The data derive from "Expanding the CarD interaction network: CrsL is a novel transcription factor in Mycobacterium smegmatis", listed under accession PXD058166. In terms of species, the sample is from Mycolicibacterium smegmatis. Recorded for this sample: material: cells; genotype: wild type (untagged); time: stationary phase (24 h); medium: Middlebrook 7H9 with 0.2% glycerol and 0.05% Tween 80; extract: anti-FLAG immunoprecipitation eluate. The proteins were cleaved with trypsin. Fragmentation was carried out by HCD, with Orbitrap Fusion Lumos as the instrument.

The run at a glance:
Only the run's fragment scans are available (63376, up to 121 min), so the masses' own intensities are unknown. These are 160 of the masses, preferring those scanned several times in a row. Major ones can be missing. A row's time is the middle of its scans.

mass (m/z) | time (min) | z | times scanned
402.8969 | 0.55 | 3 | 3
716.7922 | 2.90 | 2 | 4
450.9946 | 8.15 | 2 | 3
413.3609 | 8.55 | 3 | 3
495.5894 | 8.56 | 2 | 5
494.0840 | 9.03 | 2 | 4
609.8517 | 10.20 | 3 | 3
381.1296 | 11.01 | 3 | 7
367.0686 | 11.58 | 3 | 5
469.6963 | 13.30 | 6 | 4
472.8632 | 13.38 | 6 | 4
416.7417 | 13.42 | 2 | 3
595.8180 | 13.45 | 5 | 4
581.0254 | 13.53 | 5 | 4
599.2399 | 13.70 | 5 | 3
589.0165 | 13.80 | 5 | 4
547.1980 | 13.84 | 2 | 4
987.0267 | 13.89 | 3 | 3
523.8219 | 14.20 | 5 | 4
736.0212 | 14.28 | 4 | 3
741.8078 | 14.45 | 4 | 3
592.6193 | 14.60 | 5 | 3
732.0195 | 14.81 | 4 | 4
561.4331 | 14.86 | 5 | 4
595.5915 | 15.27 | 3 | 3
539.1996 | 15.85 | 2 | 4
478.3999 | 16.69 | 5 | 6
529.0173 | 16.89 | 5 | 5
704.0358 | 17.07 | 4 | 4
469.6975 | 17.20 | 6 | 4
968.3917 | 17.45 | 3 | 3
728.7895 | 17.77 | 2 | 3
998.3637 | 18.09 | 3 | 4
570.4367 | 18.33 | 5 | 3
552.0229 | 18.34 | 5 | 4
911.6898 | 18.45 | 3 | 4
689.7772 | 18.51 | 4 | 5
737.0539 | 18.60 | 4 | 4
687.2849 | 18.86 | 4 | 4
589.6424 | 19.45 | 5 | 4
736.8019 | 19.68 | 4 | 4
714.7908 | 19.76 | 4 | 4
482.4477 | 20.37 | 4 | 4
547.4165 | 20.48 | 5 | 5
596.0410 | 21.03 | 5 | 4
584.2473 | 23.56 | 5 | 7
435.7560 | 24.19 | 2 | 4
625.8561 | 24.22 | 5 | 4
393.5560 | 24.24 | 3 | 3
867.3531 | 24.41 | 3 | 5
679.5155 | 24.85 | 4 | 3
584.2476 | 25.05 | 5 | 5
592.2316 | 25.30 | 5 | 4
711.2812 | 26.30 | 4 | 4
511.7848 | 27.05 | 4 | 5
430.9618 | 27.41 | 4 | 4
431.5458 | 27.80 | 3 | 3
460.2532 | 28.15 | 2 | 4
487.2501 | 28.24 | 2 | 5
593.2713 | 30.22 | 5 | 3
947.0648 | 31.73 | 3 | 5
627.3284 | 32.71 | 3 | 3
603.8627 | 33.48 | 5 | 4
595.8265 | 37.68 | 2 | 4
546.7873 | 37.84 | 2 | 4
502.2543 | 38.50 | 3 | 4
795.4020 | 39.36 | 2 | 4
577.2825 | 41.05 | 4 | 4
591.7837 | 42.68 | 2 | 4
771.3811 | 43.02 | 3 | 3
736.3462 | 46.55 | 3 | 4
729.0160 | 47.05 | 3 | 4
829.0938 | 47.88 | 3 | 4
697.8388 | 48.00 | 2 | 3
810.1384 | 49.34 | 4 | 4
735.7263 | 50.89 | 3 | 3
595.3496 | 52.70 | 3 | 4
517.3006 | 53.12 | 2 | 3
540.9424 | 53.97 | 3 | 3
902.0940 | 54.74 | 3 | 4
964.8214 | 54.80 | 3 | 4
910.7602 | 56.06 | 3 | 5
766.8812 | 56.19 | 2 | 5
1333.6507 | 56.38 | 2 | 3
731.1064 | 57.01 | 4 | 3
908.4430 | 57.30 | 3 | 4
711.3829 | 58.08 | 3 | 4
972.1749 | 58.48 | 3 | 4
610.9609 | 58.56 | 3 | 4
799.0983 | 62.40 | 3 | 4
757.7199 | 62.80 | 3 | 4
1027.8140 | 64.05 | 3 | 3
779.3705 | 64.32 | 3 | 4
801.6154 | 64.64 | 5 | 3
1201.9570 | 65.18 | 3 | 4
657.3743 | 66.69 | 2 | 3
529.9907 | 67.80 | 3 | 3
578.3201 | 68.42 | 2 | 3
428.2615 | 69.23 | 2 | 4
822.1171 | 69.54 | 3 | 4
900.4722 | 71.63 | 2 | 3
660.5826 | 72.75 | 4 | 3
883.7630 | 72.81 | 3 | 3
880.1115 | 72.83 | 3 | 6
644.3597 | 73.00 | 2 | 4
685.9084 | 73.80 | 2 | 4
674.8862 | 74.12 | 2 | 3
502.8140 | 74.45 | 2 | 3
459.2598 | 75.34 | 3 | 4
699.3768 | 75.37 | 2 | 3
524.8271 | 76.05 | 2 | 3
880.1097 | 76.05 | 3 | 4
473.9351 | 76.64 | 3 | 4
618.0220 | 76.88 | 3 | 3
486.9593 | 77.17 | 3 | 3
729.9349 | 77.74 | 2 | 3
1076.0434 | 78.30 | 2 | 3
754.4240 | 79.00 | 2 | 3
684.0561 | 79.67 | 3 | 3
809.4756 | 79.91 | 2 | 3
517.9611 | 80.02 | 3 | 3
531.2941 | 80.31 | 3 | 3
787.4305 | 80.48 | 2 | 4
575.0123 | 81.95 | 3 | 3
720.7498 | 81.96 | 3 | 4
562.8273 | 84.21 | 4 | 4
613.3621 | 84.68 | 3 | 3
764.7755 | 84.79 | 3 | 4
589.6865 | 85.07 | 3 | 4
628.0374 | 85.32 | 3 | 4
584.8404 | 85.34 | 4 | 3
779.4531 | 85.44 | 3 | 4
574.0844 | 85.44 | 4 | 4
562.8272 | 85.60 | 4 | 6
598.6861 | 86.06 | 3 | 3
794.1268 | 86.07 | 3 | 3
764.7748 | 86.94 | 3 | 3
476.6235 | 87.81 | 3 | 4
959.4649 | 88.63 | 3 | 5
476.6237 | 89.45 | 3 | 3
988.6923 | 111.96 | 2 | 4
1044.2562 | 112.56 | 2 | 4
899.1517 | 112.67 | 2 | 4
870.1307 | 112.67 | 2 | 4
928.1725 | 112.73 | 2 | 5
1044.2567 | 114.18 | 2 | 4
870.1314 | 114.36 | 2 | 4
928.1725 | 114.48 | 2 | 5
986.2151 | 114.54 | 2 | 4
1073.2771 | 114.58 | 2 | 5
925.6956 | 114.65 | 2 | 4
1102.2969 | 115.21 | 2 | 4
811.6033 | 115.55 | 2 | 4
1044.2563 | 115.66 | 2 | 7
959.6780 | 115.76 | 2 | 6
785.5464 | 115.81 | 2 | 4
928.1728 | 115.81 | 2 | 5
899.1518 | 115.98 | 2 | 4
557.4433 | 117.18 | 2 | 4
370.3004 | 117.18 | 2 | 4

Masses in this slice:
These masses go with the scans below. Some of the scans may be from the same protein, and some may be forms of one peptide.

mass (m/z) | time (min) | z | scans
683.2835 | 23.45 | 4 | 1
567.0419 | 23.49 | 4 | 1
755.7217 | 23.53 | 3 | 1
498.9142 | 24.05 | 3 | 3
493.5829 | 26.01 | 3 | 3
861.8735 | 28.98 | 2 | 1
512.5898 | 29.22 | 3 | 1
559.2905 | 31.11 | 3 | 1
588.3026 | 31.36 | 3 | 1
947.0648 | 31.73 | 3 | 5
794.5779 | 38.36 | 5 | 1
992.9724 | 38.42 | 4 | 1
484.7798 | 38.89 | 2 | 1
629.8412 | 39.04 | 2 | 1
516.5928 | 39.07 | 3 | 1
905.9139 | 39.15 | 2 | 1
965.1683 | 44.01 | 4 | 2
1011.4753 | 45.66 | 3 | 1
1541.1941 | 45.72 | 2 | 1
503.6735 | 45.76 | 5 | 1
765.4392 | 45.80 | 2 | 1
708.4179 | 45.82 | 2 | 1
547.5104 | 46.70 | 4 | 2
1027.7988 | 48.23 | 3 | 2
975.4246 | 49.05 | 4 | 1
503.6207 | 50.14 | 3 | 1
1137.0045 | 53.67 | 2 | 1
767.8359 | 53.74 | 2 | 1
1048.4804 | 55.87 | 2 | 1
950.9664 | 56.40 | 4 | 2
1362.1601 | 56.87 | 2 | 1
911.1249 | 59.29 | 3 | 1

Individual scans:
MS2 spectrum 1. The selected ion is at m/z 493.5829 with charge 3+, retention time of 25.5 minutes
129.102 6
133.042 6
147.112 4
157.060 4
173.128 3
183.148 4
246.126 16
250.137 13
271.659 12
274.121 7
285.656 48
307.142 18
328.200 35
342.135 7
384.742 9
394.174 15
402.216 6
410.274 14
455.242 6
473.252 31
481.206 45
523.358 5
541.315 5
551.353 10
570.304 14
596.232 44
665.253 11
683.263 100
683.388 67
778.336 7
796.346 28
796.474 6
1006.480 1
Plausible peptides:
- C[+57.0215]LKAPILSDSSC[+57.0215]K	high
From: Serine protease 1 (PRSS1, P00760, Bos taurus), a common contaminant
Matched peaks: {"y1+": 147.112, "y2+": 307.142, "y3+": 394.174, "y4+": 481.206, "y5+": 596.232, "y6+": 683.263, "y6++": 342.135, "y7+": 796.346, "y9+": 1006.480, "b2+": 274.121, "b3+": 402.216, "b4+": 473.252, "b5+": 570.304, "b5++": 285.656, "b6+": 683.388, "b7+": 796.474, "y1-H2O+": 129.102, "y6-H2O+": 665.253, "y7-H2O+": 778.336, "b4-H2O+": 455.242, "a1+": 133.042, "a2+": 246.126, "internal LKAP": 410.274}

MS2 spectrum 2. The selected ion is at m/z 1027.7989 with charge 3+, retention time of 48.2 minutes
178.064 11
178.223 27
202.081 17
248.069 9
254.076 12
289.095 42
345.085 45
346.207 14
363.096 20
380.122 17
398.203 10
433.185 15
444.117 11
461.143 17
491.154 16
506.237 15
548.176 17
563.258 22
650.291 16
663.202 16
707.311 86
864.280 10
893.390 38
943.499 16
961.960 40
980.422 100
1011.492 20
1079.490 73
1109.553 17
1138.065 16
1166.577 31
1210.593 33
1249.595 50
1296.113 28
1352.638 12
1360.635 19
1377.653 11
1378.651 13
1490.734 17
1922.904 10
Plausible peptides:
- DSC[+57.0215]QGDSGGPVVC[+57.0215]SGKLQGIVSWGSGC[+57.0215]AQK	high
From: Serine protease 1 (PRSS1, P00760, Bos taurus), a common contaminant
Matched peaks: {"y3+": 346.207, "y4+": 506.237, "y5+": 563.258, "y6+": 650.291, "y7+": 707.311, "y8+": 893.390, "y9+": 980.422, "y10+": 1079.490, "y12+": 1249.595, "y13+": 1377.653, "y14+": 1490.734, "y18+": 1922.904, "y18++": 961.960, "y19++": 1011.492, "y21++": 1109.553, "y22++": 1138.065, "y23++": 1166.577, "y26++": 1296.113, "b3+": 363.096, "b4+": 491.154, "b5+": 548.176, "b6+": 663.202, "b9+": 864.280, "y13-NH3+": 1360.635, "b3-H2O+": 345.085, "internal SGG": 202.081, "internal SC[+57.0215]": 248.069, "internal C[+57.0215]Q": 289.095, "internal C[+57.0215]SGK": 433.185, "internal C[+57.0215]QGD": 461.143, "y13+ iso1": 1378.651}

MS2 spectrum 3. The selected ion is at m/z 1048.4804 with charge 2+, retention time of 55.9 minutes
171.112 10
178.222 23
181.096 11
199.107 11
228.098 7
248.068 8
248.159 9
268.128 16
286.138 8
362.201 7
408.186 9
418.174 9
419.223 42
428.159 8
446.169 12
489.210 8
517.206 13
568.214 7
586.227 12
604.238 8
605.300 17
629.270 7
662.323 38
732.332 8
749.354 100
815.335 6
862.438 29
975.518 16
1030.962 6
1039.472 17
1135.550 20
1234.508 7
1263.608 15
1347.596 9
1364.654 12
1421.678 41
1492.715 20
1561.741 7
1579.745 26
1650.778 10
Plausible peptides:
- PTSC[+57.0215]ASAGTQC[+57.0215]LISGWGNTK	high
From: Serine protease 1 (PRSS1, P00760, Bos taurus), a common contaminant
Matched peaks: {"y2+": 248.159, "y3+": 362.201, "y4+": 419.223, "y5+": 605.300, "y6+": 662.323, "y7+": 749.354, "y8+": 862.438, "y9+": 975.518, "y10+": 1135.550, "y11+": 1263.608, "y12+": 1364.654, "y13+": 1421.678, "y14+": 1492.715, "y15+": 1579.745, "y16+": 1650.778, "b2+": 199.107, "b3+": 286.138, "b4+": 446.169, "b5+": 517.206, "b6+": 604.238, "b12+": 1234.508, "b13+": 1347.596, "y7-NH3+": 732.332, "y15-H2O+": 1561.741, "b2-H2O+": 181.096, "b3-H2O+": 268.128, "b4-H2O+": 428.159, "b6-H2O+": 586.227, "b9-H2O+": 815.335, "a2+": 171.112, "a4+": 418.174, "a5+": 489.210, "p-H2O++": 1039.472, "internal SC[+57.0215]": 248.068}

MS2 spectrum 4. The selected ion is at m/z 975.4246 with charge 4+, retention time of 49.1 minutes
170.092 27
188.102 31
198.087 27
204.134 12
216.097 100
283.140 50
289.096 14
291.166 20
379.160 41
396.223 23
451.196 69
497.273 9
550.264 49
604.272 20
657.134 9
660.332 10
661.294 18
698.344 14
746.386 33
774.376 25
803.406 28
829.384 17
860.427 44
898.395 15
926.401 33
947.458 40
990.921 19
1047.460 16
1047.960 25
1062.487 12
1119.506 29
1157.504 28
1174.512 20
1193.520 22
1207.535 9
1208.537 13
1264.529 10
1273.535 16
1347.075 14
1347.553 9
Plausible peptides:
- [+57.0215]-SAYPGQITSNMFC[+57.0215]AGYLEGGKDSC[+57.0215]QGDSGGPVVC[+57.0215]SGK	medium
From: Serine protease 1 (PRSS1, P00760, Bos taurus), a common contaminant, if the peptide is right
Matched peaks: {"y2+": 204.134, "y3+": 291.166, "y4+": 451.196, "y5+": 550.264, "y7+": 746.386, "y8+": 803.406, "y9+": 860.427, "y10+": 947.458, "y11+": 1062.487, "y12+": 1119.506, "y19++": 926.401, "y20++": 990.921, "y21++": 1047.460, "y23++": 1157.504, "b2+": 216.097, "b3+": 379.160, "b6+": 661.294, "b7+": 774.376, "b11+": 1207.535, "y25-NH3++": 1264.529, "b2-H2O+": 198.087, "a2+": 188.102, "internal PGQ": 283.140, "internal C[+57.0215]Q": 289.096, "internal PGQI": 396.223, "internal PGQIT": 497.273, "y21++ iso1": 1047.960, "b11+ iso1": 1208.537}

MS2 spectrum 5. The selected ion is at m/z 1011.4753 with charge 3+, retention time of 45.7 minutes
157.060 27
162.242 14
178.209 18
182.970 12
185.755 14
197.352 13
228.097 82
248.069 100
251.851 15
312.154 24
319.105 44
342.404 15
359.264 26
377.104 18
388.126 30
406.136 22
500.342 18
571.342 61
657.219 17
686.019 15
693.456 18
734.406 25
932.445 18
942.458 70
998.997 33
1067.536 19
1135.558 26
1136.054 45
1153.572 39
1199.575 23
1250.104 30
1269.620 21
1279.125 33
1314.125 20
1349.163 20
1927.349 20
Plausible peptides:
- SC[+57.0215]ASAGTQC[+57.0215]LISGWGNTKSSGTSYPDVLK	fairly high
From: Serine protease 1 (PRSS1, P00760, Bos taurus), a common contaminant
Matched peaks: {"y3+": 359.264, "y5+": 571.342, "y6+": 734.406, "y11+": 1153.572, "y18++": 942.458, "y19++": 998.997, "y21++": 1135.558, "y22++": 1199.575, "y23++": 1250.104, "y25++": 1314.125, "b2+": 248.069, "b3+": 319.105, "b4+": 406.136, "y24-H2O++": 1269.620, "y26-NH3++": 1349.163, "b4-H2O+": 388.126, "internal PDV": 312.154, "y21++ iso1": 1136.054}

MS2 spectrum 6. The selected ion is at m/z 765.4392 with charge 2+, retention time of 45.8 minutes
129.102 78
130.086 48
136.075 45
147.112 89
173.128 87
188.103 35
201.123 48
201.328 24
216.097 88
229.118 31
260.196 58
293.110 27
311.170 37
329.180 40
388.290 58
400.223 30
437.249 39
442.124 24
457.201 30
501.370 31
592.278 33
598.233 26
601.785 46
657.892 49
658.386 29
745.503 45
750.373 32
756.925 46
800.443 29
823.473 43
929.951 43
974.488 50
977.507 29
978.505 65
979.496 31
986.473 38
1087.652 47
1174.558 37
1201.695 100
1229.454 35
Plausible peptides:
- NTLNNDIMLIKLK	high
From: Serine protease 1 (PRSS1, P00760, Bos taurus), a common contaminant
Matched peaks: {"y1+": 147.112, "y2+": 260.196, "y3+": 388.290, "y4+": 501.370, "y6+": 745.503, "y9+": 1087.652, "y10+": 1201.695, "y11++": 657.892, "b2+": 216.097, "b3+": 329.180, "y1-H2O+": 129.102, "y1-NH3+": 130.086, "b3-H2O+": 311.170, "a2+": 188.103, "p-NH3++": 756.925, "internal DI-CO": 201.123, "internal DI": 229.118, "internal LNND": 457.201}

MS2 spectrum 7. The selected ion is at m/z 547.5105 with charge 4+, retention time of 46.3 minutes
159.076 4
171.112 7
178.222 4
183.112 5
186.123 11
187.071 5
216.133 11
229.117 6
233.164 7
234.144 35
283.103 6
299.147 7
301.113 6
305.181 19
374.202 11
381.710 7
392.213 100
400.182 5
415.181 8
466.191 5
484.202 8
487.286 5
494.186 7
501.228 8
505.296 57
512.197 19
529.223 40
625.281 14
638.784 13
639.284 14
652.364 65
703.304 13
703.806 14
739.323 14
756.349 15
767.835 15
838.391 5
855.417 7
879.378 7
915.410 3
Plausible peptides:
- LGEDNINVVEGNEQFISASK and an aluminium ion in place of three protons (+23.958 Da), position not fixed by the fragments	fairly high
From: Serine protease 1 (PRSS1, P00760, Bos taurus), a common contaminant
Matched peaks: {"y2+": 234.144, "y3+": 305.181, "y4+": 392.213, "y5+": 505.296, "y6+": 652.364, "b2+": 171.112, "b4+": 415.181, "b5+": 529.223, "b7+": 756.349, "b8+": 855.417, "y2-H2O+": 216.133, "y4-H2O+": 374.202, "y5-H2O+": 487.286, "y7-H2O++": 381.710, "b5-NH3+": 512.197, "b6-NH3+": 625.281, "b7-NH3+": 739.323, "b8-NH3+": 838.391, "a5+": 501.228, "internal SA": 159.076, "internal GE": 187.071, "internal GNE-H2O": 283.103, "internal GNE": 301.113}

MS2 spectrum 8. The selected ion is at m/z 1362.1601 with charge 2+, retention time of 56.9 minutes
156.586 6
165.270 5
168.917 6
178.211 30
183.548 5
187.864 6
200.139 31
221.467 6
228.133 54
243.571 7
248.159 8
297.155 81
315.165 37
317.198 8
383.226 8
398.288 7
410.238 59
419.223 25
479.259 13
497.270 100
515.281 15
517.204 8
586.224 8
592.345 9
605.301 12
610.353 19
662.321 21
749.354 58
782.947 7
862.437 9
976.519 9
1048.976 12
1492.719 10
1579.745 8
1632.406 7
Plausible peptides:
- [+57.0215]-VASISLPTSC[+57.0215]ASAGTQC[+57.0215]LISGWGNTK	low
From: Serine protease 1 (PRSS1, P00760, Bos taurus), a common contaminant, if the peptide is right
Matched peaks: {"y2+": 248.159, "y4+": 419.223, "y5+": 605.301, "y6+": 662.321, "y7+": 749.354, "y8+": 862.437, "y14+": 1492.719, "y15+": 1579.745, "b2+": 228.133, "b3+": 315.165, "b5+": 515.281, "b3-H2O+": 297.155, "b4-H2O+": 410.238, "b5-H2O+": 497.270, "b6-H2O+": 610.353, "a2+": 200.139, "internal PTSC[+57.0215]A": 517.204}

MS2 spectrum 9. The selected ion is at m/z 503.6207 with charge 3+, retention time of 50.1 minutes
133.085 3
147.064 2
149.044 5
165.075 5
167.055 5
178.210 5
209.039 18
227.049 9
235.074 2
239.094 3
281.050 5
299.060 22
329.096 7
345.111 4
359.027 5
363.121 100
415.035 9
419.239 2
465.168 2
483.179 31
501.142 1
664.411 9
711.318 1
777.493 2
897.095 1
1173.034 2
Plausible peptides:
- ELFNDILPAHIVK	low
From: Probable monoacyl phosphatidylinositol tetramannoside-binding protein LpqW (MSMEG_5130, A0R2I8), if the peptide is right
Matched peaks: {"y6+": 664.411, "y7+": 777.493}

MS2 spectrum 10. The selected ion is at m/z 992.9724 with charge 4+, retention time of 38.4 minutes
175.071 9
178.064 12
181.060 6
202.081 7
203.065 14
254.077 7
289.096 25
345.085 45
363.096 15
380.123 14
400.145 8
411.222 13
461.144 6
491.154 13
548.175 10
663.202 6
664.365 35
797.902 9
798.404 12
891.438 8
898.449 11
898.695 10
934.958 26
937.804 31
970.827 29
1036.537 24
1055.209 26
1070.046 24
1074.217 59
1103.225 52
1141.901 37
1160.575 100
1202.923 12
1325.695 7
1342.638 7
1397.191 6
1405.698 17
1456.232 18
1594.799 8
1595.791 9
Compared with scan 2, this peptide measures about 887.49 Da heavier. Shared peaks include that scan's b3+, b4+, b5+ and b6+. Moved by the same mass, divided by the ion's charge: scan 2's y7+ to 1594.799 (y15+ here), y18++ to 1405.698 (y26++ here).
Plausible peptides:
- DSC[+57.0215]QGDSGGPVVC[+57.0215]SGKLQGIVSWGSGC[+57.0215]AQKNKPGVYTK	fairly high
From: Serine protease 1 (PRSS1, P00760, Bos taurus), a common contaminant
Matched peaks: {"y3+": 411.222, "y6+": 664.365, "y15+": 1594.799, "y15++": 797.902, "y25++": 1325.695, "y26++": 1405.698, "y35+++": 1202.923, "b2+": 203.065, "b3+": 363.096, "b4+": 491.154, "b5+": 548.175, "b6+": 663.202, "y26-NH3++": 1397.191, "b3-H2O+": 345.085, "a2+": 175.071, "internal SGG": 202.081, "internal GC[+57.0215]A": 289.096, "internal C[+57.0215]QGD": 461.144, "y15++ iso1": 798.404, "y15+ iso1": 1595.791}

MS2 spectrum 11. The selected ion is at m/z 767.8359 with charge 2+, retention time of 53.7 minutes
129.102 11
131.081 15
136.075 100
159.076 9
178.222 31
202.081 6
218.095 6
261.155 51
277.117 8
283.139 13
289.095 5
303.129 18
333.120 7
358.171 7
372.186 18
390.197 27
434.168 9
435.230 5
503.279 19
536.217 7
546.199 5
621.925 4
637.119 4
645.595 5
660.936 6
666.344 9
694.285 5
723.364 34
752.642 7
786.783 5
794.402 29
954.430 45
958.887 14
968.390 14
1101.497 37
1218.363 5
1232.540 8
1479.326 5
Plausible peptides:
- TSNMFC[+57.0215]AGYLEGGK	high
From: Serine protease 1 (PRSS1, P00760, Bos taurus), a common contaminant
Matched peaks: {"y3+": 261.155, "y4+": 390.197, "y5+": 503.279, "y6+": 666.344, "y7+": 723.364, "y8+": 794.402, "y9+": 954.430, "y10+": 1101.497, "y11+": 1232.540, "b3+": 303.129, "b4+": 434.168, "y1-H2O+": 129.102, "y4-H2O+": 372.186, "internal SN": 202.081, "internal C[+57.0215]AG": 289.095, "internal SNM": 333.120, "Imm-Y": 136.075}

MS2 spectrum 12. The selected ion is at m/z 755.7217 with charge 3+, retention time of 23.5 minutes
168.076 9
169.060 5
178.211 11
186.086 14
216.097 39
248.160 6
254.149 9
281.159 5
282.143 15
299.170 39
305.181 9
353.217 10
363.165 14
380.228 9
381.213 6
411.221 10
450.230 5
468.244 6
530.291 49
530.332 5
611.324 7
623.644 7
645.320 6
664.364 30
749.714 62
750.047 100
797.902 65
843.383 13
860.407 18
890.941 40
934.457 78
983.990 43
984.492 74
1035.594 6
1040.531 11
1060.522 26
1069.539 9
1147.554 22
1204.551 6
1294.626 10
Compared with scan 10, the neutral mass is about 1703.72 Da lighter. Shared peaks include scan 10's y3+, y6+ and y15++.
Plausible peptides:
- QGIVSWGSGC[+57.0215]AQKNKPGVYTK	fairly high
From: Serine protease 1 (PRSS1, P00760, Bos taurus), a common contaminant
Matched peaks: {"y2+": 248.160, "y3+": 411.221, "y6+": 664.364, "y15++": 797.902, "y16++": 890.941, "y17++": 934.457, "y18++": 983.990, "y19++": 1040.531, "b2+": 186.086, "b3+": 299.170, "y20-NH3++": 1060.522, "b2-H2O+": 168.076, "b2-NH3+": 169.060, "b3-H2O+": 281.159, "b3-NH3+": 282.143, "b4-H2O+": 380.228, "b4-NH3+": 381.213, "b5-NH3+": 468.244, "p-H2O+++": 749.714, "p-NH3+++": 750.047, "internal PGV": 254.149, "y18++ iso1": 984.492}

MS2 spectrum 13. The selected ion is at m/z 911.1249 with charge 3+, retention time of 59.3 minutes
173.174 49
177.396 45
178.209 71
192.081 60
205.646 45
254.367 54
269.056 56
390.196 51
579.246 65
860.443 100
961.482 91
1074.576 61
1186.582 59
Plausible peptides:
- QMVSQPGVVDPAGYDLITGVQSVEGGK	low
From: Probable monoacyl phosphatidylinositol tetramannoside-binding protein LpqW (MSMEG_5130, A0R2I8), if the peptide is right
Matched peaks: {"y4+": 390.196, "y9+": 860.443, "y10+": 961.482, "y11+": 1074.576}

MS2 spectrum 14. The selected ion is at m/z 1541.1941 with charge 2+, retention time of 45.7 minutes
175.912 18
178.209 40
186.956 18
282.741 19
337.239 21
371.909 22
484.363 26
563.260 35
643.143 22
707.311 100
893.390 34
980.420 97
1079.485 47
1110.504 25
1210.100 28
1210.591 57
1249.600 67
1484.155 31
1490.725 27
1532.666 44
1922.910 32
Same neutral mass as scan 2, at another charge, but 3 min earlier. Recurring here: that scan's y5+, y7+, y8+, y9+, y10+, y12+, y14+ and y18+.
Plausible peptides:
- DSC[+57.0215]QGDSGGPVVC[+57.0215]SGKLQGIVSWGSGC[+57.0215]AQK	fairly high
From: Serine protease 1 (PRSS1, P00760, Bos taurus), a common contaminant
Matched peaks: {"y5+": 563.260, "y7+": 707.311, "y8+": 893.390, "y9+": 980.420, "y10+": 1079.485, "y12+": 1249.600, "y14+": 1490.725, "y18+": 1922.910, "y24++": 1210.100, "p-NH3++": 1532.666, "y24++ iso1": 1210.591}

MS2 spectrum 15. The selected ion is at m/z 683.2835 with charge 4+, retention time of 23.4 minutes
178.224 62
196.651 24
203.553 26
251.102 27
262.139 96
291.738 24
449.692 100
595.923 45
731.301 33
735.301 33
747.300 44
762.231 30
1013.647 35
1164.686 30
Plausible peptides: no peptide assigned

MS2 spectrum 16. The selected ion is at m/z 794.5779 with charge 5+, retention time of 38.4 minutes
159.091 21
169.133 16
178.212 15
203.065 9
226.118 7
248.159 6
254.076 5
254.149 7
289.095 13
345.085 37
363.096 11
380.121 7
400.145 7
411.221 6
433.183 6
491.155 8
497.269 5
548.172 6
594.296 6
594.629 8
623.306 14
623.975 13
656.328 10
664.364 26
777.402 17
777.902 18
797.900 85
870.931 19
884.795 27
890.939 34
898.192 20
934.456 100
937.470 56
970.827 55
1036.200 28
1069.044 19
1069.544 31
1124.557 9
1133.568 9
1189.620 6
Same neutral mass as scan 10, in a different charge state and at about the same time. The peaks in common include scan 10's b2+, b3+, b4+, b5+, y3+, y6+ and y15++.
Plausible peptides:
- DSC[+57.0215]QGDSGGPVVC[+57.0215]SGKLQGIVSWGSGC[+57.0215]AQKNKPGVYTK	fairly high
From: Serine protease 1 (PRSS1, P00760, Bos taurus), a common contaminant
Matched peaks: {"y2+": 248.159, "y3+": 411.221, "y6+": 664.364, "y15++": 797.900, "y16++": 890.939, "y16+++": 594.296, "y17++": 934.456, "y17+++": 623.306, "y18+++": 656.328, "y20++": 1069.044, "y22++": 1189.620, "y26+++": 937.470, "b2+": 203.065, "b3+": 363.096, "b4+": 491.155, "b5+": 548.172, "y21-NH3++": 1124.557, "b3-H2O+": 345.085, "internal GPV": 254.149, "internal C[+57.0215]Q": 289.095, "internal C[+57.0215]SGK": 433.183, "Imm-W": 159.091, "y16+++ iso1": 594.629, "y20++ iso1": 1069.544}

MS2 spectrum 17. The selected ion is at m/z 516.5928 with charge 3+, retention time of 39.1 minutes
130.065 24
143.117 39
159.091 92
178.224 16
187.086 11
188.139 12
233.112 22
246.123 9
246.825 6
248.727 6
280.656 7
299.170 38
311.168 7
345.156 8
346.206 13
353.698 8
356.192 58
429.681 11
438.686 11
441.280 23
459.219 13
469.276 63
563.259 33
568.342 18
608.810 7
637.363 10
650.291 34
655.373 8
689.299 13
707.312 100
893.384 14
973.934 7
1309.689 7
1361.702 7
Against scan 14, this peptide measures about 1533.62 Da lighter. The peaks in common include scan 14's y5+, y7+ and y8+.
Plausible peptides:
- [+57.0215]-LQGIVSWGSGC[+57.0215]AQK	medium
From: Serine protease 1 (PRSS1, P00760, Bos taurus), a common contaminant, if the peptide is right
Matched peaks: {"y3+": 346.206, "y5+": 563.259, "y6+": 650.291, "y7+": 707.312, "y8+": 893.384, "b2+": 299.170, "b3+": 356.192, "b4+": 469.276, "b5+": 568.342, "b6+": 655.373, "y7-H2O+": 689.299, "y7-H2O++": 345.156, "y8-NH3++": 438.686, "b6-H2O+": 637.363, "a1+": 143.117, "a4+": 441.280, "Imm-W": 159.091}

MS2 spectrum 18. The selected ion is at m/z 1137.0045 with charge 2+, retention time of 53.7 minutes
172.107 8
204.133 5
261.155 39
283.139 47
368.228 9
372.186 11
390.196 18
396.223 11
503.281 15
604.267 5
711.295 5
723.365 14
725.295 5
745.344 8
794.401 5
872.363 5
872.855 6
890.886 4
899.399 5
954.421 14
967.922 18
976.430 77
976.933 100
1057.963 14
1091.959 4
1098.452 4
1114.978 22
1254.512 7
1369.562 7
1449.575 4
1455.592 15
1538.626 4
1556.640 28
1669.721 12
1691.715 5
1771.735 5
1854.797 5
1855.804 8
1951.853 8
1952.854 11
Plausible peptides: no reliable match

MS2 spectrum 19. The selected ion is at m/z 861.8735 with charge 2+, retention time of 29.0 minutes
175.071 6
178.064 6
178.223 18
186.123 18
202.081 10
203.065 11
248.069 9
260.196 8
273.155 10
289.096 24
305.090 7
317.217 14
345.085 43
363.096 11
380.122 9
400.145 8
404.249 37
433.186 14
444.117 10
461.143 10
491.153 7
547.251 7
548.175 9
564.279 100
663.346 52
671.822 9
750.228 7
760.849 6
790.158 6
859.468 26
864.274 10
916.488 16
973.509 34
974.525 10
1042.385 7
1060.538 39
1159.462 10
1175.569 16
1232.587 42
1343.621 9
Against scan 2, the neutral mass is about 1358.64 Da lighter. Recurring here: scan 2's b3+, b4+, b5+ and b9+.
Plausible peptides:
- DSC[+57.0215]QGDSGGPVVC[+57.0215]SGKL	high
From: Serine protease 1 (PRSS1, P00760, Bos taurus), a common contaminant
Matched peaks: {"y2+": 260.196, "y3+": 317.217, "y4+": 404.249, "y5+": 564.279, "y6+": 663.346, "y8+": 859.468, "y9+": 916.488, "y10+": 973.509, "y11+": 1060.538, "y12+": 1175.569, "y13+": 1232.587, "y15++": 760.849, "b2+": 203.065, "b3+": 363.096, "b4+": 491.153, "b5+": 548.175, "b7+": 750.228, "b9+": 864.274, "b12+": 1159.462, "y5-NH3+": 547.251, "y14-NH3+": 1343.621, "y14-H2O++": 671.822, "b3-H2O+": 345.085, "b11-H2O+": 1042.385, "a2+": 175.071, "internal GK": 186.123, "internal SGG": 202.081, "internal SC[+57.0215]": 248.069, "internal SGK": 273.155, "internal C[+57.0215]Q": 289.096, "internal C[+57.0215]SG": 305.090, "internal C[+57.0215]SGK": 433.186, "internal C[+57.0215]QGD": 461.143}

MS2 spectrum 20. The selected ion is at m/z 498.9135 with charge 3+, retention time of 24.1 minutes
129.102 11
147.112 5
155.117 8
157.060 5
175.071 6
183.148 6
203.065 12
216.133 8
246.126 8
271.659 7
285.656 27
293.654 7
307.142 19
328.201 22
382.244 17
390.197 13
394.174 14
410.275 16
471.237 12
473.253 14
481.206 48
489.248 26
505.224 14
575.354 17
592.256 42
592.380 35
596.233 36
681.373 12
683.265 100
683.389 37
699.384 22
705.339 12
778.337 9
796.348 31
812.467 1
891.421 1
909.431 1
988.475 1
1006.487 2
Plausible peptides: not identified

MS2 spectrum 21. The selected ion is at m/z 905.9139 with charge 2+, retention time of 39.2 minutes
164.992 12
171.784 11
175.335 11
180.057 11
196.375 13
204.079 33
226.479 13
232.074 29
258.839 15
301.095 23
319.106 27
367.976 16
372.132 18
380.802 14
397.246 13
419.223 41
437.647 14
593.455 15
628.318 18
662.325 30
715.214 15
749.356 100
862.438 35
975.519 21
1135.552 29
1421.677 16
Against scan 3, the neutral mass is about 285.13 Da lighter. Recurring here: scan 3's y4+, y6+, y7+, y8+, y9+, y10+ and y13+. Shifted by that mass: scan 3's b5+ to 232.074 (b2+ here), b6+ to 319.106 (b3+ here).
Plausible peptides:
- C[+57.0215]ASAGTQC[+57.0215]LISGWGNTK	high
From: Serine protease 1 (PRSS1, P00760, Bos taurus), a common contaminant
Matched peaks: {"y4+": 419.223, "y6+": 662.325, "y7+": 749.356, "y8+": 862.438, "y9+": 975.519, "y10+": 1135.552, "y13+": 1421.677, "b2+": 232.074, "b3+": 319.106, "b3-H2O+": 301.095, "b4-H2O+": 372.132, "a2+": 204.079}

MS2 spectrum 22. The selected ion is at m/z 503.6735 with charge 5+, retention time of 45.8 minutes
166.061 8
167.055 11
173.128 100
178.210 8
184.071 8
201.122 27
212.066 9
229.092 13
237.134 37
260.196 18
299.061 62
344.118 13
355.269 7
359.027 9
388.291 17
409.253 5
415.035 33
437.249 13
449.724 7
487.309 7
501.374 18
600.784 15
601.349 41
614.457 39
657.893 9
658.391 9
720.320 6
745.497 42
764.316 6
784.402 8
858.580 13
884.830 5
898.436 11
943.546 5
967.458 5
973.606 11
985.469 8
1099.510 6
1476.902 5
Against scan 6, the neutral mass is about 984.47 Da heavier. Shared peaks include scan 6's y2+, y3+, y4+, y6+ and y11++.
Plausible peptides:
- SIVHPSYNSNTLNNDIMLIKLK	high
From: Serine protease 1 (PRSS1, P00760, Bos taurus), a common contaminant
Matched peaks: {"y2+": 260.196, "y3+": 388.291, "y4+": 501.374, "y5+": 614.457, "y6+": 745.497, "y7+": 858.580, "y8+": 973.606, "y8++": 487.309, "y10++": 601.349, "y11++": 657.893, "b2+": 201.122, "b4+": 437.249, "b7+": 784.402, "b8+": 898.436, "b8++": 449.724, "b9+": 985.469, "b10+": 1099.510, "b11++": 600.784, "b9-H2O+": 967.458, "a2+": 173.128, "a4+": 409.253, "internal NN": 229.092, "internal VH": 237.134, "internal NND": 344.118, "internal LIK": 355.269, "y11++ iso1": 658.391}

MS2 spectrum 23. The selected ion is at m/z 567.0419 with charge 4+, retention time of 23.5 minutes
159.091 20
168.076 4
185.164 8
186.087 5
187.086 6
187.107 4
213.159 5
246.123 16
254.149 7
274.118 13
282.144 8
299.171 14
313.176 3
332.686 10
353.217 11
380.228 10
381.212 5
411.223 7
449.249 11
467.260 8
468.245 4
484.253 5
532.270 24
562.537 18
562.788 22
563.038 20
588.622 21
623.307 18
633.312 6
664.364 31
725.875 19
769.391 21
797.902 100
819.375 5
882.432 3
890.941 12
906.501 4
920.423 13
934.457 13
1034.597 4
Same neutral mass as scan 12, at another charge and at about the same time. Recurring here: scan 12's b2+, b3+, y3+, y6+, y15++, y16++ and y17++.
Plausible peptides:
- QGIVSWGSGC[+57.0215]AQKNKPGVYTK	high
From: Serine protease 1 (PRSS1, P00760, Bos taurus), a common contaminant
Matched peaks: {"y3+": 411.223, "y6+": 664.364, "y6++": 332.686, "y8+": 906.501, "y9+": 1034.597, "y13++": 725.875, "y13+++": 484.253, "y14++": 769.391, "y15++": 797.902, "y15+++": 532.270, "y16++": 890.941, "y17++": 934.457, "y17+++": 623.307, "b2+": 186.087, "b3+": 299.171, "y16-NH3++": 882.432, "b2-H2O+": 168.076, "b3-NH3+": 282.144, "b4-H2O+": 380.228, "b4-NH3+": 381.212, "b5-H2O+": 467.260, "b5-NH3+": 468.245, "p-H2O++++": 562.537, "p-NH3++++": 562.788, "internal IV-CO": 185.164, "internal VS": 187.107, "internal IV": 213.159, "internal SW-CO": 246.123, "internal PGV": 254.149, "internal SW": 274.118, "Imm-W": 159.091, "p-NH3++++ iso1": 563.038}

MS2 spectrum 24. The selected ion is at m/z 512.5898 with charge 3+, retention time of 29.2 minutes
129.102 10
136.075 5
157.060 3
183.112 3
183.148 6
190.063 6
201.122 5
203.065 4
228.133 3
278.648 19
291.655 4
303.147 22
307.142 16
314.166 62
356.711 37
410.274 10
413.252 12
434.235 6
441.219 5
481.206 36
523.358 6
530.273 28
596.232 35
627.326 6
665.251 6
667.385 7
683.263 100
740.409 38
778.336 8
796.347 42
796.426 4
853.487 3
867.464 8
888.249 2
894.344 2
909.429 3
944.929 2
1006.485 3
Relative to scan 1, this peptide measures about 57.02 Da heavier. Shared peaks include that scan's y2+, y4+, y5+, y6+, y7+ and y9+. Moved by the same mass, divided by the ion's charge: that scan's b4+ to 530.273, b5+ to 627.326, b5++ to 314.166, b6+ to 740.409, b7+ to 853.487.
Plausible peptides:
- [+57.0215]-C[+57.0215]LKAPILSDSSC[+57.0215]K	low
- C[+57.0215]LK[+57.0215]APILSDSSC[+57.0215]K	very low
The peaks do not settle the modification site.
From: Serine protease 1 (PRSS1, P00760, Bos taurus), a common contaminant, if the peptide is right
Matched peaks for the leading candidate: {"y2+": 307.142, "y4+": 481.206, "y5+": 596.232, "y6+": 683.263, "y7+": 796.347, "y8+": 909.429, "y9+": 1006.485, "b4+": 530.273, "b5+": 627.326, "b5++": 314.166, "b6+": 740.409, "b7+": 853.487, "y1-H2O+": 129.102, "y6-H2O+": 665.251, "y7-H2O+": 778.336, "a1+": 190.063, "a2+": 303.147, "internal LS-H2O": 183.112, "internal LS": 201.122, "internal SD": 203.065, "internal LKAP": 410.274}

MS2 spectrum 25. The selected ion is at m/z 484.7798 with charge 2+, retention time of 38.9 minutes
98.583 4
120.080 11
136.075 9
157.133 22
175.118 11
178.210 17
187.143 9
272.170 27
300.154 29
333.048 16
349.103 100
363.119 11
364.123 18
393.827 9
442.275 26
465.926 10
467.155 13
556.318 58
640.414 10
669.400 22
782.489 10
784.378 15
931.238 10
Plausible peptides:
- ADLLNGIPR	high
From: Mycobacterium tuberculosis paralogous family 11 (MSMEI_3821, I7GCF0)
Matched peaks: {"y1+": 175.118, "y2+": 272.170, "y4+": 442.275, "y5+": 556.318, "y6+": 669.400, "y7+": 782.489, "b3+": 300.154}

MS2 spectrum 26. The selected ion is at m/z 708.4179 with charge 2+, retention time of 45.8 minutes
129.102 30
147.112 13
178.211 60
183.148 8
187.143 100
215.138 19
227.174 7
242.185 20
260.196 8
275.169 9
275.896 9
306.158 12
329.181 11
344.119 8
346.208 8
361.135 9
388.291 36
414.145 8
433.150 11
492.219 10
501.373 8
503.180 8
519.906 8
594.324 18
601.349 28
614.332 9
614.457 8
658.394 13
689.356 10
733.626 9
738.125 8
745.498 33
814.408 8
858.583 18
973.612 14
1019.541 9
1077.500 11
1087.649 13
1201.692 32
Compared with scan 6, the neutral mass is about 114.04 Da lighter. The peaks in common include that scan's y1+, y2+, y3+, y4+, y6+, y9+ and y10+. Moved by the same mass: scan 6's b3+ to 215.138 (b2+ here).
Plausible peptides:
- TLNNDIMLIKLK	high
From: Serine protease 1 (PRSS1, P00760, Bos taurus), a common contaminant
Matched peaks: {"y1+": 147.112, "y2+": 260.196, "y3+": 388.291, "y4+": 501.373, "y5+": 614.457, "y6+": 745.498, "y7+": 858.583, "y8+": 973.612, "y9+": 1087.649, "y10+": 1201.692, "y10++": 601.349, "b2+": 215.138, "b3+": 329.181, "y1-H2O+": 129.102, "y2-H2O+": 242.185, "a2+": 187.143, "internal LI": 227.174, "internal NND": 344.119}

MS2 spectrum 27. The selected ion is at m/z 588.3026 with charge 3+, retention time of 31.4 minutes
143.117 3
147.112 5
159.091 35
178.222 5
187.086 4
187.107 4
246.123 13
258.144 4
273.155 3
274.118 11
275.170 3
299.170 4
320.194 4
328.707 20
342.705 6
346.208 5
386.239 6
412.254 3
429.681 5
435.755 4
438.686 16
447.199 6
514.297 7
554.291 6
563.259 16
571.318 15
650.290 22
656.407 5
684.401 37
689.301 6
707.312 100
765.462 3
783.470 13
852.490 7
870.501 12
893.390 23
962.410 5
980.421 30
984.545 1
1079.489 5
Compared with scan 14, this peptide measures about 1318.49 Da lighter. Shared peaks include that scan's y5+, y7+, y8+, y9+ and y10+.
Plausible peptides:
- SGKLQGIVSWGSGC[+57.0215]AQK	high
From: Serine protease 1 (PRSS1, P00760, Bos taurus), a common contaminant
Matched peaks: {"y1+": 147.112, "y2+": 275.170, "y3+": 346.208, "y5+": 563.259, "y6+": 650.290, "y7+": 707.312, "y8+": 893.390, "y8++": 447.199, "y9+": 980.421, "y10+": 1079.489, "b3+": 273.155, "b4+": 386.239, "b5+": 514.297, "b6+": 571.318, "b7+": 684.401, "b7++": 342.705, "b8+": 783.470, "b9+": 870.501, "b9++": 435.755, "y2-NH3+": 258.144, "y7-H2O+": 689.301, "y8-NH3++": 438.686, "y9-H2O+": 962.410, "b6-NH3+": 554.291, "b8-H2O+": 765.462, "b9-H2O+": 852.490, "a7+": 656.407, "internal VS": 187.107, "internal SW-CO": 246.123, "internal SW": 274.118, "internal LQG": 299.170, "internal LQGI": 412.254, "Imm-W": 159.091}

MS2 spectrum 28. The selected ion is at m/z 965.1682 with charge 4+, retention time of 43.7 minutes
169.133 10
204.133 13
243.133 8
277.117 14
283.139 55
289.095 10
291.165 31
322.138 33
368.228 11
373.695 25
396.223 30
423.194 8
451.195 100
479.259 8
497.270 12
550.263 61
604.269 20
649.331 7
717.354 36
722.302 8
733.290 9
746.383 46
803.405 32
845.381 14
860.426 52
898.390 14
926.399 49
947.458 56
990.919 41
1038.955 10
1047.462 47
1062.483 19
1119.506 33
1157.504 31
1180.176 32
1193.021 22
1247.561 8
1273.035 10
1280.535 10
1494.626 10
Plausible peptides:
- SAYPGQITSNM[+15.9949]FC[+57.0215]AGYLEGGKDSC[+57.0215]QGDSGGPVVC[+57.0215]SGK	high
From: Serine protease 1 (PRSS1, P00760, Bos taurus), a common contaminant
Matched peaks: {"y2+": 204.133, "y3+": 291.165, "y4+": 451.195, "y5+": 550.263, "y6+": 649.331, "y7+": 746.383, "y7++": 373.695, "y8+": 803.405, "y9+": 860.426, "y10+": 947.458, "y11+": 1062.483, "y12+": 1119.506, "y13+": 1247.561, "y15+": 1494.626, "y19++": 926.399, "y20++": 990.919, "y21++": 1047.462, "y23++": 1157.504, "y24++": 1193.021, "y25++": 1273.035, "b3+": 322.138, "b6+": 604.269, "b7+": 717.354, "y21-NH3++": 1038.955, "internal LE": 243.133, "internal PGQ": 283.139, "internal C[+57.0215]Q": 289.095, "internal PGQI": 396.223, "internal PGQIT": 497.270}

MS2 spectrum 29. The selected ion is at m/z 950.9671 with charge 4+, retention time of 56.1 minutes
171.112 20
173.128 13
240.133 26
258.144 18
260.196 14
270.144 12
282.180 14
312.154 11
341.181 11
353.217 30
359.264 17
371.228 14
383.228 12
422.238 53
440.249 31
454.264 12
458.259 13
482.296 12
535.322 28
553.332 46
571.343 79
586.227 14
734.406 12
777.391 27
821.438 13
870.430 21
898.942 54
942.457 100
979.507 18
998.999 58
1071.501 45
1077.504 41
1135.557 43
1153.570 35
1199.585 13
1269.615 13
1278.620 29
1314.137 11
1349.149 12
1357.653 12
Against scan 5, this peptide measures about 768.44 Da heavier. Recurring here: scan 5's y3+, y6+, y11+, y18++, y19++, y21++, y22++ and y25++.
Plausible peptides:
- VASISLPTSC[+57.0215]ASAGTQC[+57.0215]LISGWGNTKSSGTSYPDVLK	high
From: Serine protease 1 (PRSS1, P00760, Bos taurus), a common contaminant
Matched peaks: {"y2+": 260.196, "y3+": 359.264, "y6+": 734.406, "y7+": 821.438, "y9+": 979.507, "y11+": 1153.570, "y15++": 777.391, "y16++": 870.430, "y17++": 898.942, "y18++": 942.457, "y19++": 998.999, "y21++": 1135.557, "y22++": 1199.585, "y24++": 1278.620, "y25++": 1314.137, "y26++": 1357.653, "y31+++": 1077.504, "b2+": 171.112, "b3+": 258.144, "b4+": 371.228, "b5+": 458.259, "b6+": 571.343, "y24-H2O++": 1269.615, "y26-NH3++": 1349.149, "b3-H2O+": 240.133, "b4-H2O+": 353.217, "b5-H2O+": 440.249, "b6-H2O+": 553.332, "internal PDV": 312.154}

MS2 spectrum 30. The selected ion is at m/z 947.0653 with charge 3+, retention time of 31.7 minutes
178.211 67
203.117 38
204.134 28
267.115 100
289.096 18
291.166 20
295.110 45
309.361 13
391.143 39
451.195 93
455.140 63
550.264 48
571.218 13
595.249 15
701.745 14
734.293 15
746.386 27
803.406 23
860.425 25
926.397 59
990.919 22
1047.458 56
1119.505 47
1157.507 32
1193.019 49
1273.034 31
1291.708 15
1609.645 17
Relative to scan 28, this peptide measures about 1018.47 Da lighter. Shared peaks include scan 28's y9+, y12+, y19++, y20++, y21++, y23++, y24++ and y25++.
Plausible peptides:
- M[+15.9949]FC[+57.0215]AGYLEGGKDSC[+57.0215]QGDSGGPVVC[+57.0215]SGK	high
From: Serine protease 1 (PRSS1, P00760, Bos taurus), a common contaminant
Matched peaks: {"y2+": 204.134, "y3+": 291.166, "y4+": 451.195, "y5+": 550.264, "y7+": 746.386, "y8+": 803.406, "y9+": 860.425, "y12+": 1119.505, "y16+": 1609.645, "y19++": 926.397, "y20++": 990.919, "y21++": 1047.458, "y23++": 1157.507, "y24++": 1193.019, "y25++": 1273.034, "b2+": 295.110, "b3+": 455.140, "b3-CH4SO+": 391.143, "a2+": 267.115, "internal C[+57.0215]Q": 289.096}

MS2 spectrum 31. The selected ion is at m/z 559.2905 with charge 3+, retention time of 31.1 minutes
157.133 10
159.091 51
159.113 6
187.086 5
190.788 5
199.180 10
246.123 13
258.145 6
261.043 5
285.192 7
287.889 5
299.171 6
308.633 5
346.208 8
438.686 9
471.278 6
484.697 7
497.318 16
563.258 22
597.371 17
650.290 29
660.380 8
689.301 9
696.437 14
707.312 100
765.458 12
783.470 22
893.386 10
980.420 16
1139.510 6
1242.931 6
Relative to scan 27, the neutral mass is about 87.04 Da lighter. Recurring here: that scan's y3+, y5+, y6+, y7+, y8+ and y9+. Shifted by that mass: scan 27's b7+ to 597.371 (b6+ here), b8+ to 696.437 (b7+ here), b9+ to 783.470 (b8+ here).
Plausible peptides:
- GKLQGIVSWGSGC[+57.0215]AQK	fairly high
From: Serine protease 1 (PRSS1, P00760, Bos taurus), a common contaminant
Matched peaks: {"y3+": 346.208, "y5+": 563.258, "y6+": 650.290, "y7+": 707.312, "y8+": 893.386, "y9+": 980.420, "b6+": 597.371, "b7+": 696.437, "b8+": 783.470, "y2-NH3+": 258.145, "y7-H2O+": 689.301, "y8-NH3++": 438.686, "b8-H2O+": 765.458, "internal LQG": 299.171, "Imm-W": 159.091}

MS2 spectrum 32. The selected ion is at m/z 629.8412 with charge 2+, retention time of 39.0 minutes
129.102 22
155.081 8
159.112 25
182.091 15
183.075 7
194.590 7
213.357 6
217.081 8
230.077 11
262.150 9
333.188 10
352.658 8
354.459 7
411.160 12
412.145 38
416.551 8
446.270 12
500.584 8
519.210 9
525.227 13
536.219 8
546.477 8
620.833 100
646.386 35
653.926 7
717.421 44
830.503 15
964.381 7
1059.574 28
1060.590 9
Plausible peptides:
- QAGGDLATVLASR	high
From: Probable monoacyl phosphatidylinositol tetramannoside-binding protein LpqW (MSMEG_5130, A0R2I8)
Matched peaks: {"y2+": 262.150, "y3+": 333.188, "y4+": 446.270, "y6+": 646.386, "y7+": 717.421, "y8+": 830.503, "y11+": 1059.574, "b2-H2O+": 182.091, "b2-NH3+": 183.075, "b5-H2O+": 411.160, "b5-NH3+": 412.145, "b6-NH3+": 525.227, "p-H2O++": 620.833, "internal GGD": 230.077}

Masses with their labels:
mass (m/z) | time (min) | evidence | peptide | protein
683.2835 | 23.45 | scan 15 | no label | -
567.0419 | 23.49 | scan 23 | QGIVSWGSGC[+57.0215]AQKNKPGVYTK | PRSS1 of Bos taurus, a contaminant
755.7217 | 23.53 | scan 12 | QGIVSWGSGC[+57.0215]AQKNKPGVYTK | PRSS1 of Bos taurus, a contaminant
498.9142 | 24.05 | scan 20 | no label | -
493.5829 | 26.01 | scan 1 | C[+57.0215]LKAPILSDSSC[+57.0215]K | PRSS1 of Bos taurus, a contaminant
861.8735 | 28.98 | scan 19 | DSC[+57.0215]QGDSGGPVVC[+57.0215]SGKL | PRSS1 of Bos taurus, a contaminant
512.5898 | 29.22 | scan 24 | [+57.0215]-C[+57.0215]LKAPILSDSSC[+57.0215]K (uncertain) | PRSS1 of Bos taurus, a contaminant, if the peptide is right
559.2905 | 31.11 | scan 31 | GKLQGIVSWGSGC[+57.0215]AQK | PRSS1 of Bos taurus, a contaminant
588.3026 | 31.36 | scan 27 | SGKLQGIVSWGSGC[+57.0215]AQK | PRSS1 of Bos taurus, a contaminant
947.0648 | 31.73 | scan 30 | M[+15.9949]FC[+57.0215]AGYLEGGKDSC[+57.0215]QGDSGGPVVC[+57.0215]SGK | PRSS1 of Bos taurus, a contaminant
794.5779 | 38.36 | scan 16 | DSC[+57.0215]QGDSGGPVVC[+57.0215]SGKLQGIVSWGSGC[+57.0215]AQKNKPGVYTK | PRSS1 of Bos taurus, a contaminant
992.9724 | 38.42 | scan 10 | DSC[+57.0215]QGDSGGPVVC[+57.0215]SGKLQGIVSWGSGC[+57.0215]AQKNKPGVYTK | PRSS1 of Bos taurus, a contaminant
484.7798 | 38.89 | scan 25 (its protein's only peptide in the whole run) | ADLLNGIPR | Mycobacterium tuberculosis paralogous family 11 (I7GCF0) (rests on one peptide)
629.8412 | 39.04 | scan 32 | QAGGDLATVLASR | MSMEG_5130
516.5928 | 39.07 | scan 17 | [+57.0215]-LQGIVSWGSGC[+57.0215]AQK (uncertain) | PRSS1 of Bos taurus, a contaminant, if the peptide is right
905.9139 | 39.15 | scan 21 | C[+57.0215]ASAGTQC[+57.0215]LISGWGNTK | PRSS1 of Bos taurus, a contaminant
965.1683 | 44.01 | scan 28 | SAYPGQITSNM[+15.9949]FC[+57.0215]AGYLEGGKDSC[+57.0215]QGDSGGPVVC[+57.0215]SGK | PRSS1 of Bos taurus, a contaminant
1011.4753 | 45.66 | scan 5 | SC[+57.0215]ASAGTQC[+57.0215]LISGWGNTKSSGTSYPDVLK | PRSS1 of Bos taurus, a contaminant
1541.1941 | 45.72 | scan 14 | DSC[+57.0215]QGDSGGPVVC[+57.0215]SGKLQGIVSWGSGC[+57.0215]AQK | PRSS1 of Bos taurus, a contaminant
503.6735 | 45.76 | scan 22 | SIVHPSYNSNTLNNDIMLIKLK | PRSS1 of Bos taurus, a contaminant
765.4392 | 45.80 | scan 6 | NTLNNDIMLIKLK | PRSS1 of Bos taurus, a contaminant
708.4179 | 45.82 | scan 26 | TLNNDIMLIKLK | PRSS1 of Bos taurus, a contaminant
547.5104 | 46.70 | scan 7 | LGEDNINVVEGNEQFISASK plus an aluminium ion in place of three protons (+23.958 Da), site not determined | PRSS1 of Bos taurus, a contaminant
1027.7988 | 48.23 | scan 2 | DSC[+57.0215]QGDSGGPVVC[+57.0215]SGKLQGIVSWGSGC[+57.0215]AQK | PRSS1 of Bos taurus, a contaminant
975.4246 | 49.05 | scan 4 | [+57.0215]-SAYPGQITSNMFC[+57.0215]AGYLEGGKDSC[+57.0215]QGDSGGPVVC[+57.0215]SGK (uncertain) | PRSS1 of Bos taurus, a contaminant, if the peptide is right
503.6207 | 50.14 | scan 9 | ELFNDILPAHIVK (uncertain) | MSMEG_5130, if the peptide is right
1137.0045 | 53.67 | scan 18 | no label | -
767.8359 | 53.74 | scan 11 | TSNMFC[+57.0215]AGYLEGGK | PRSS1 of Bos taurus, a contaminant
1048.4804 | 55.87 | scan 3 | PTSC[+57.0215]ASAGTQC[+57.0215]LISGWGNTK | PRSS1 of Bos taurus, a contaminant
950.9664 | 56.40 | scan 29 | VASISLPTSC[+57.0215]ASAGTQC[+57.0215]LISGWGNTKSSGTSYPDVLK | PRSS1 of Bos taurus, a contaminant
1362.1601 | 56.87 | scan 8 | [+57.0215]-VASISLPTSC[+57.0215]ASAGTQC[+57.0215]LISGWGNTK (only a guess) | PRSS1 of Bos taurus, a contaminant, if the peptide is right
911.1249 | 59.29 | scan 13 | QMVSQPGVVDPAGYDLITGVQSVEGGK (uncertain) | MSMEG_5130, if the peptide is right

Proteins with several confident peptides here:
- Scans 1, 2, 3, 5, 6, 7, 10, 11, 12, 14, 16, 19, 21, 22, 23, 26, 27, 28, 29, 30 and 31: 18 peptides of Serine protease 1 (PRSS1, P00760, Bos taurus), a common contaminant. These scans cover residues 73-114 and 123-231 of its 246 residues. Scans 4, 8, 17 and 24 may belong here too.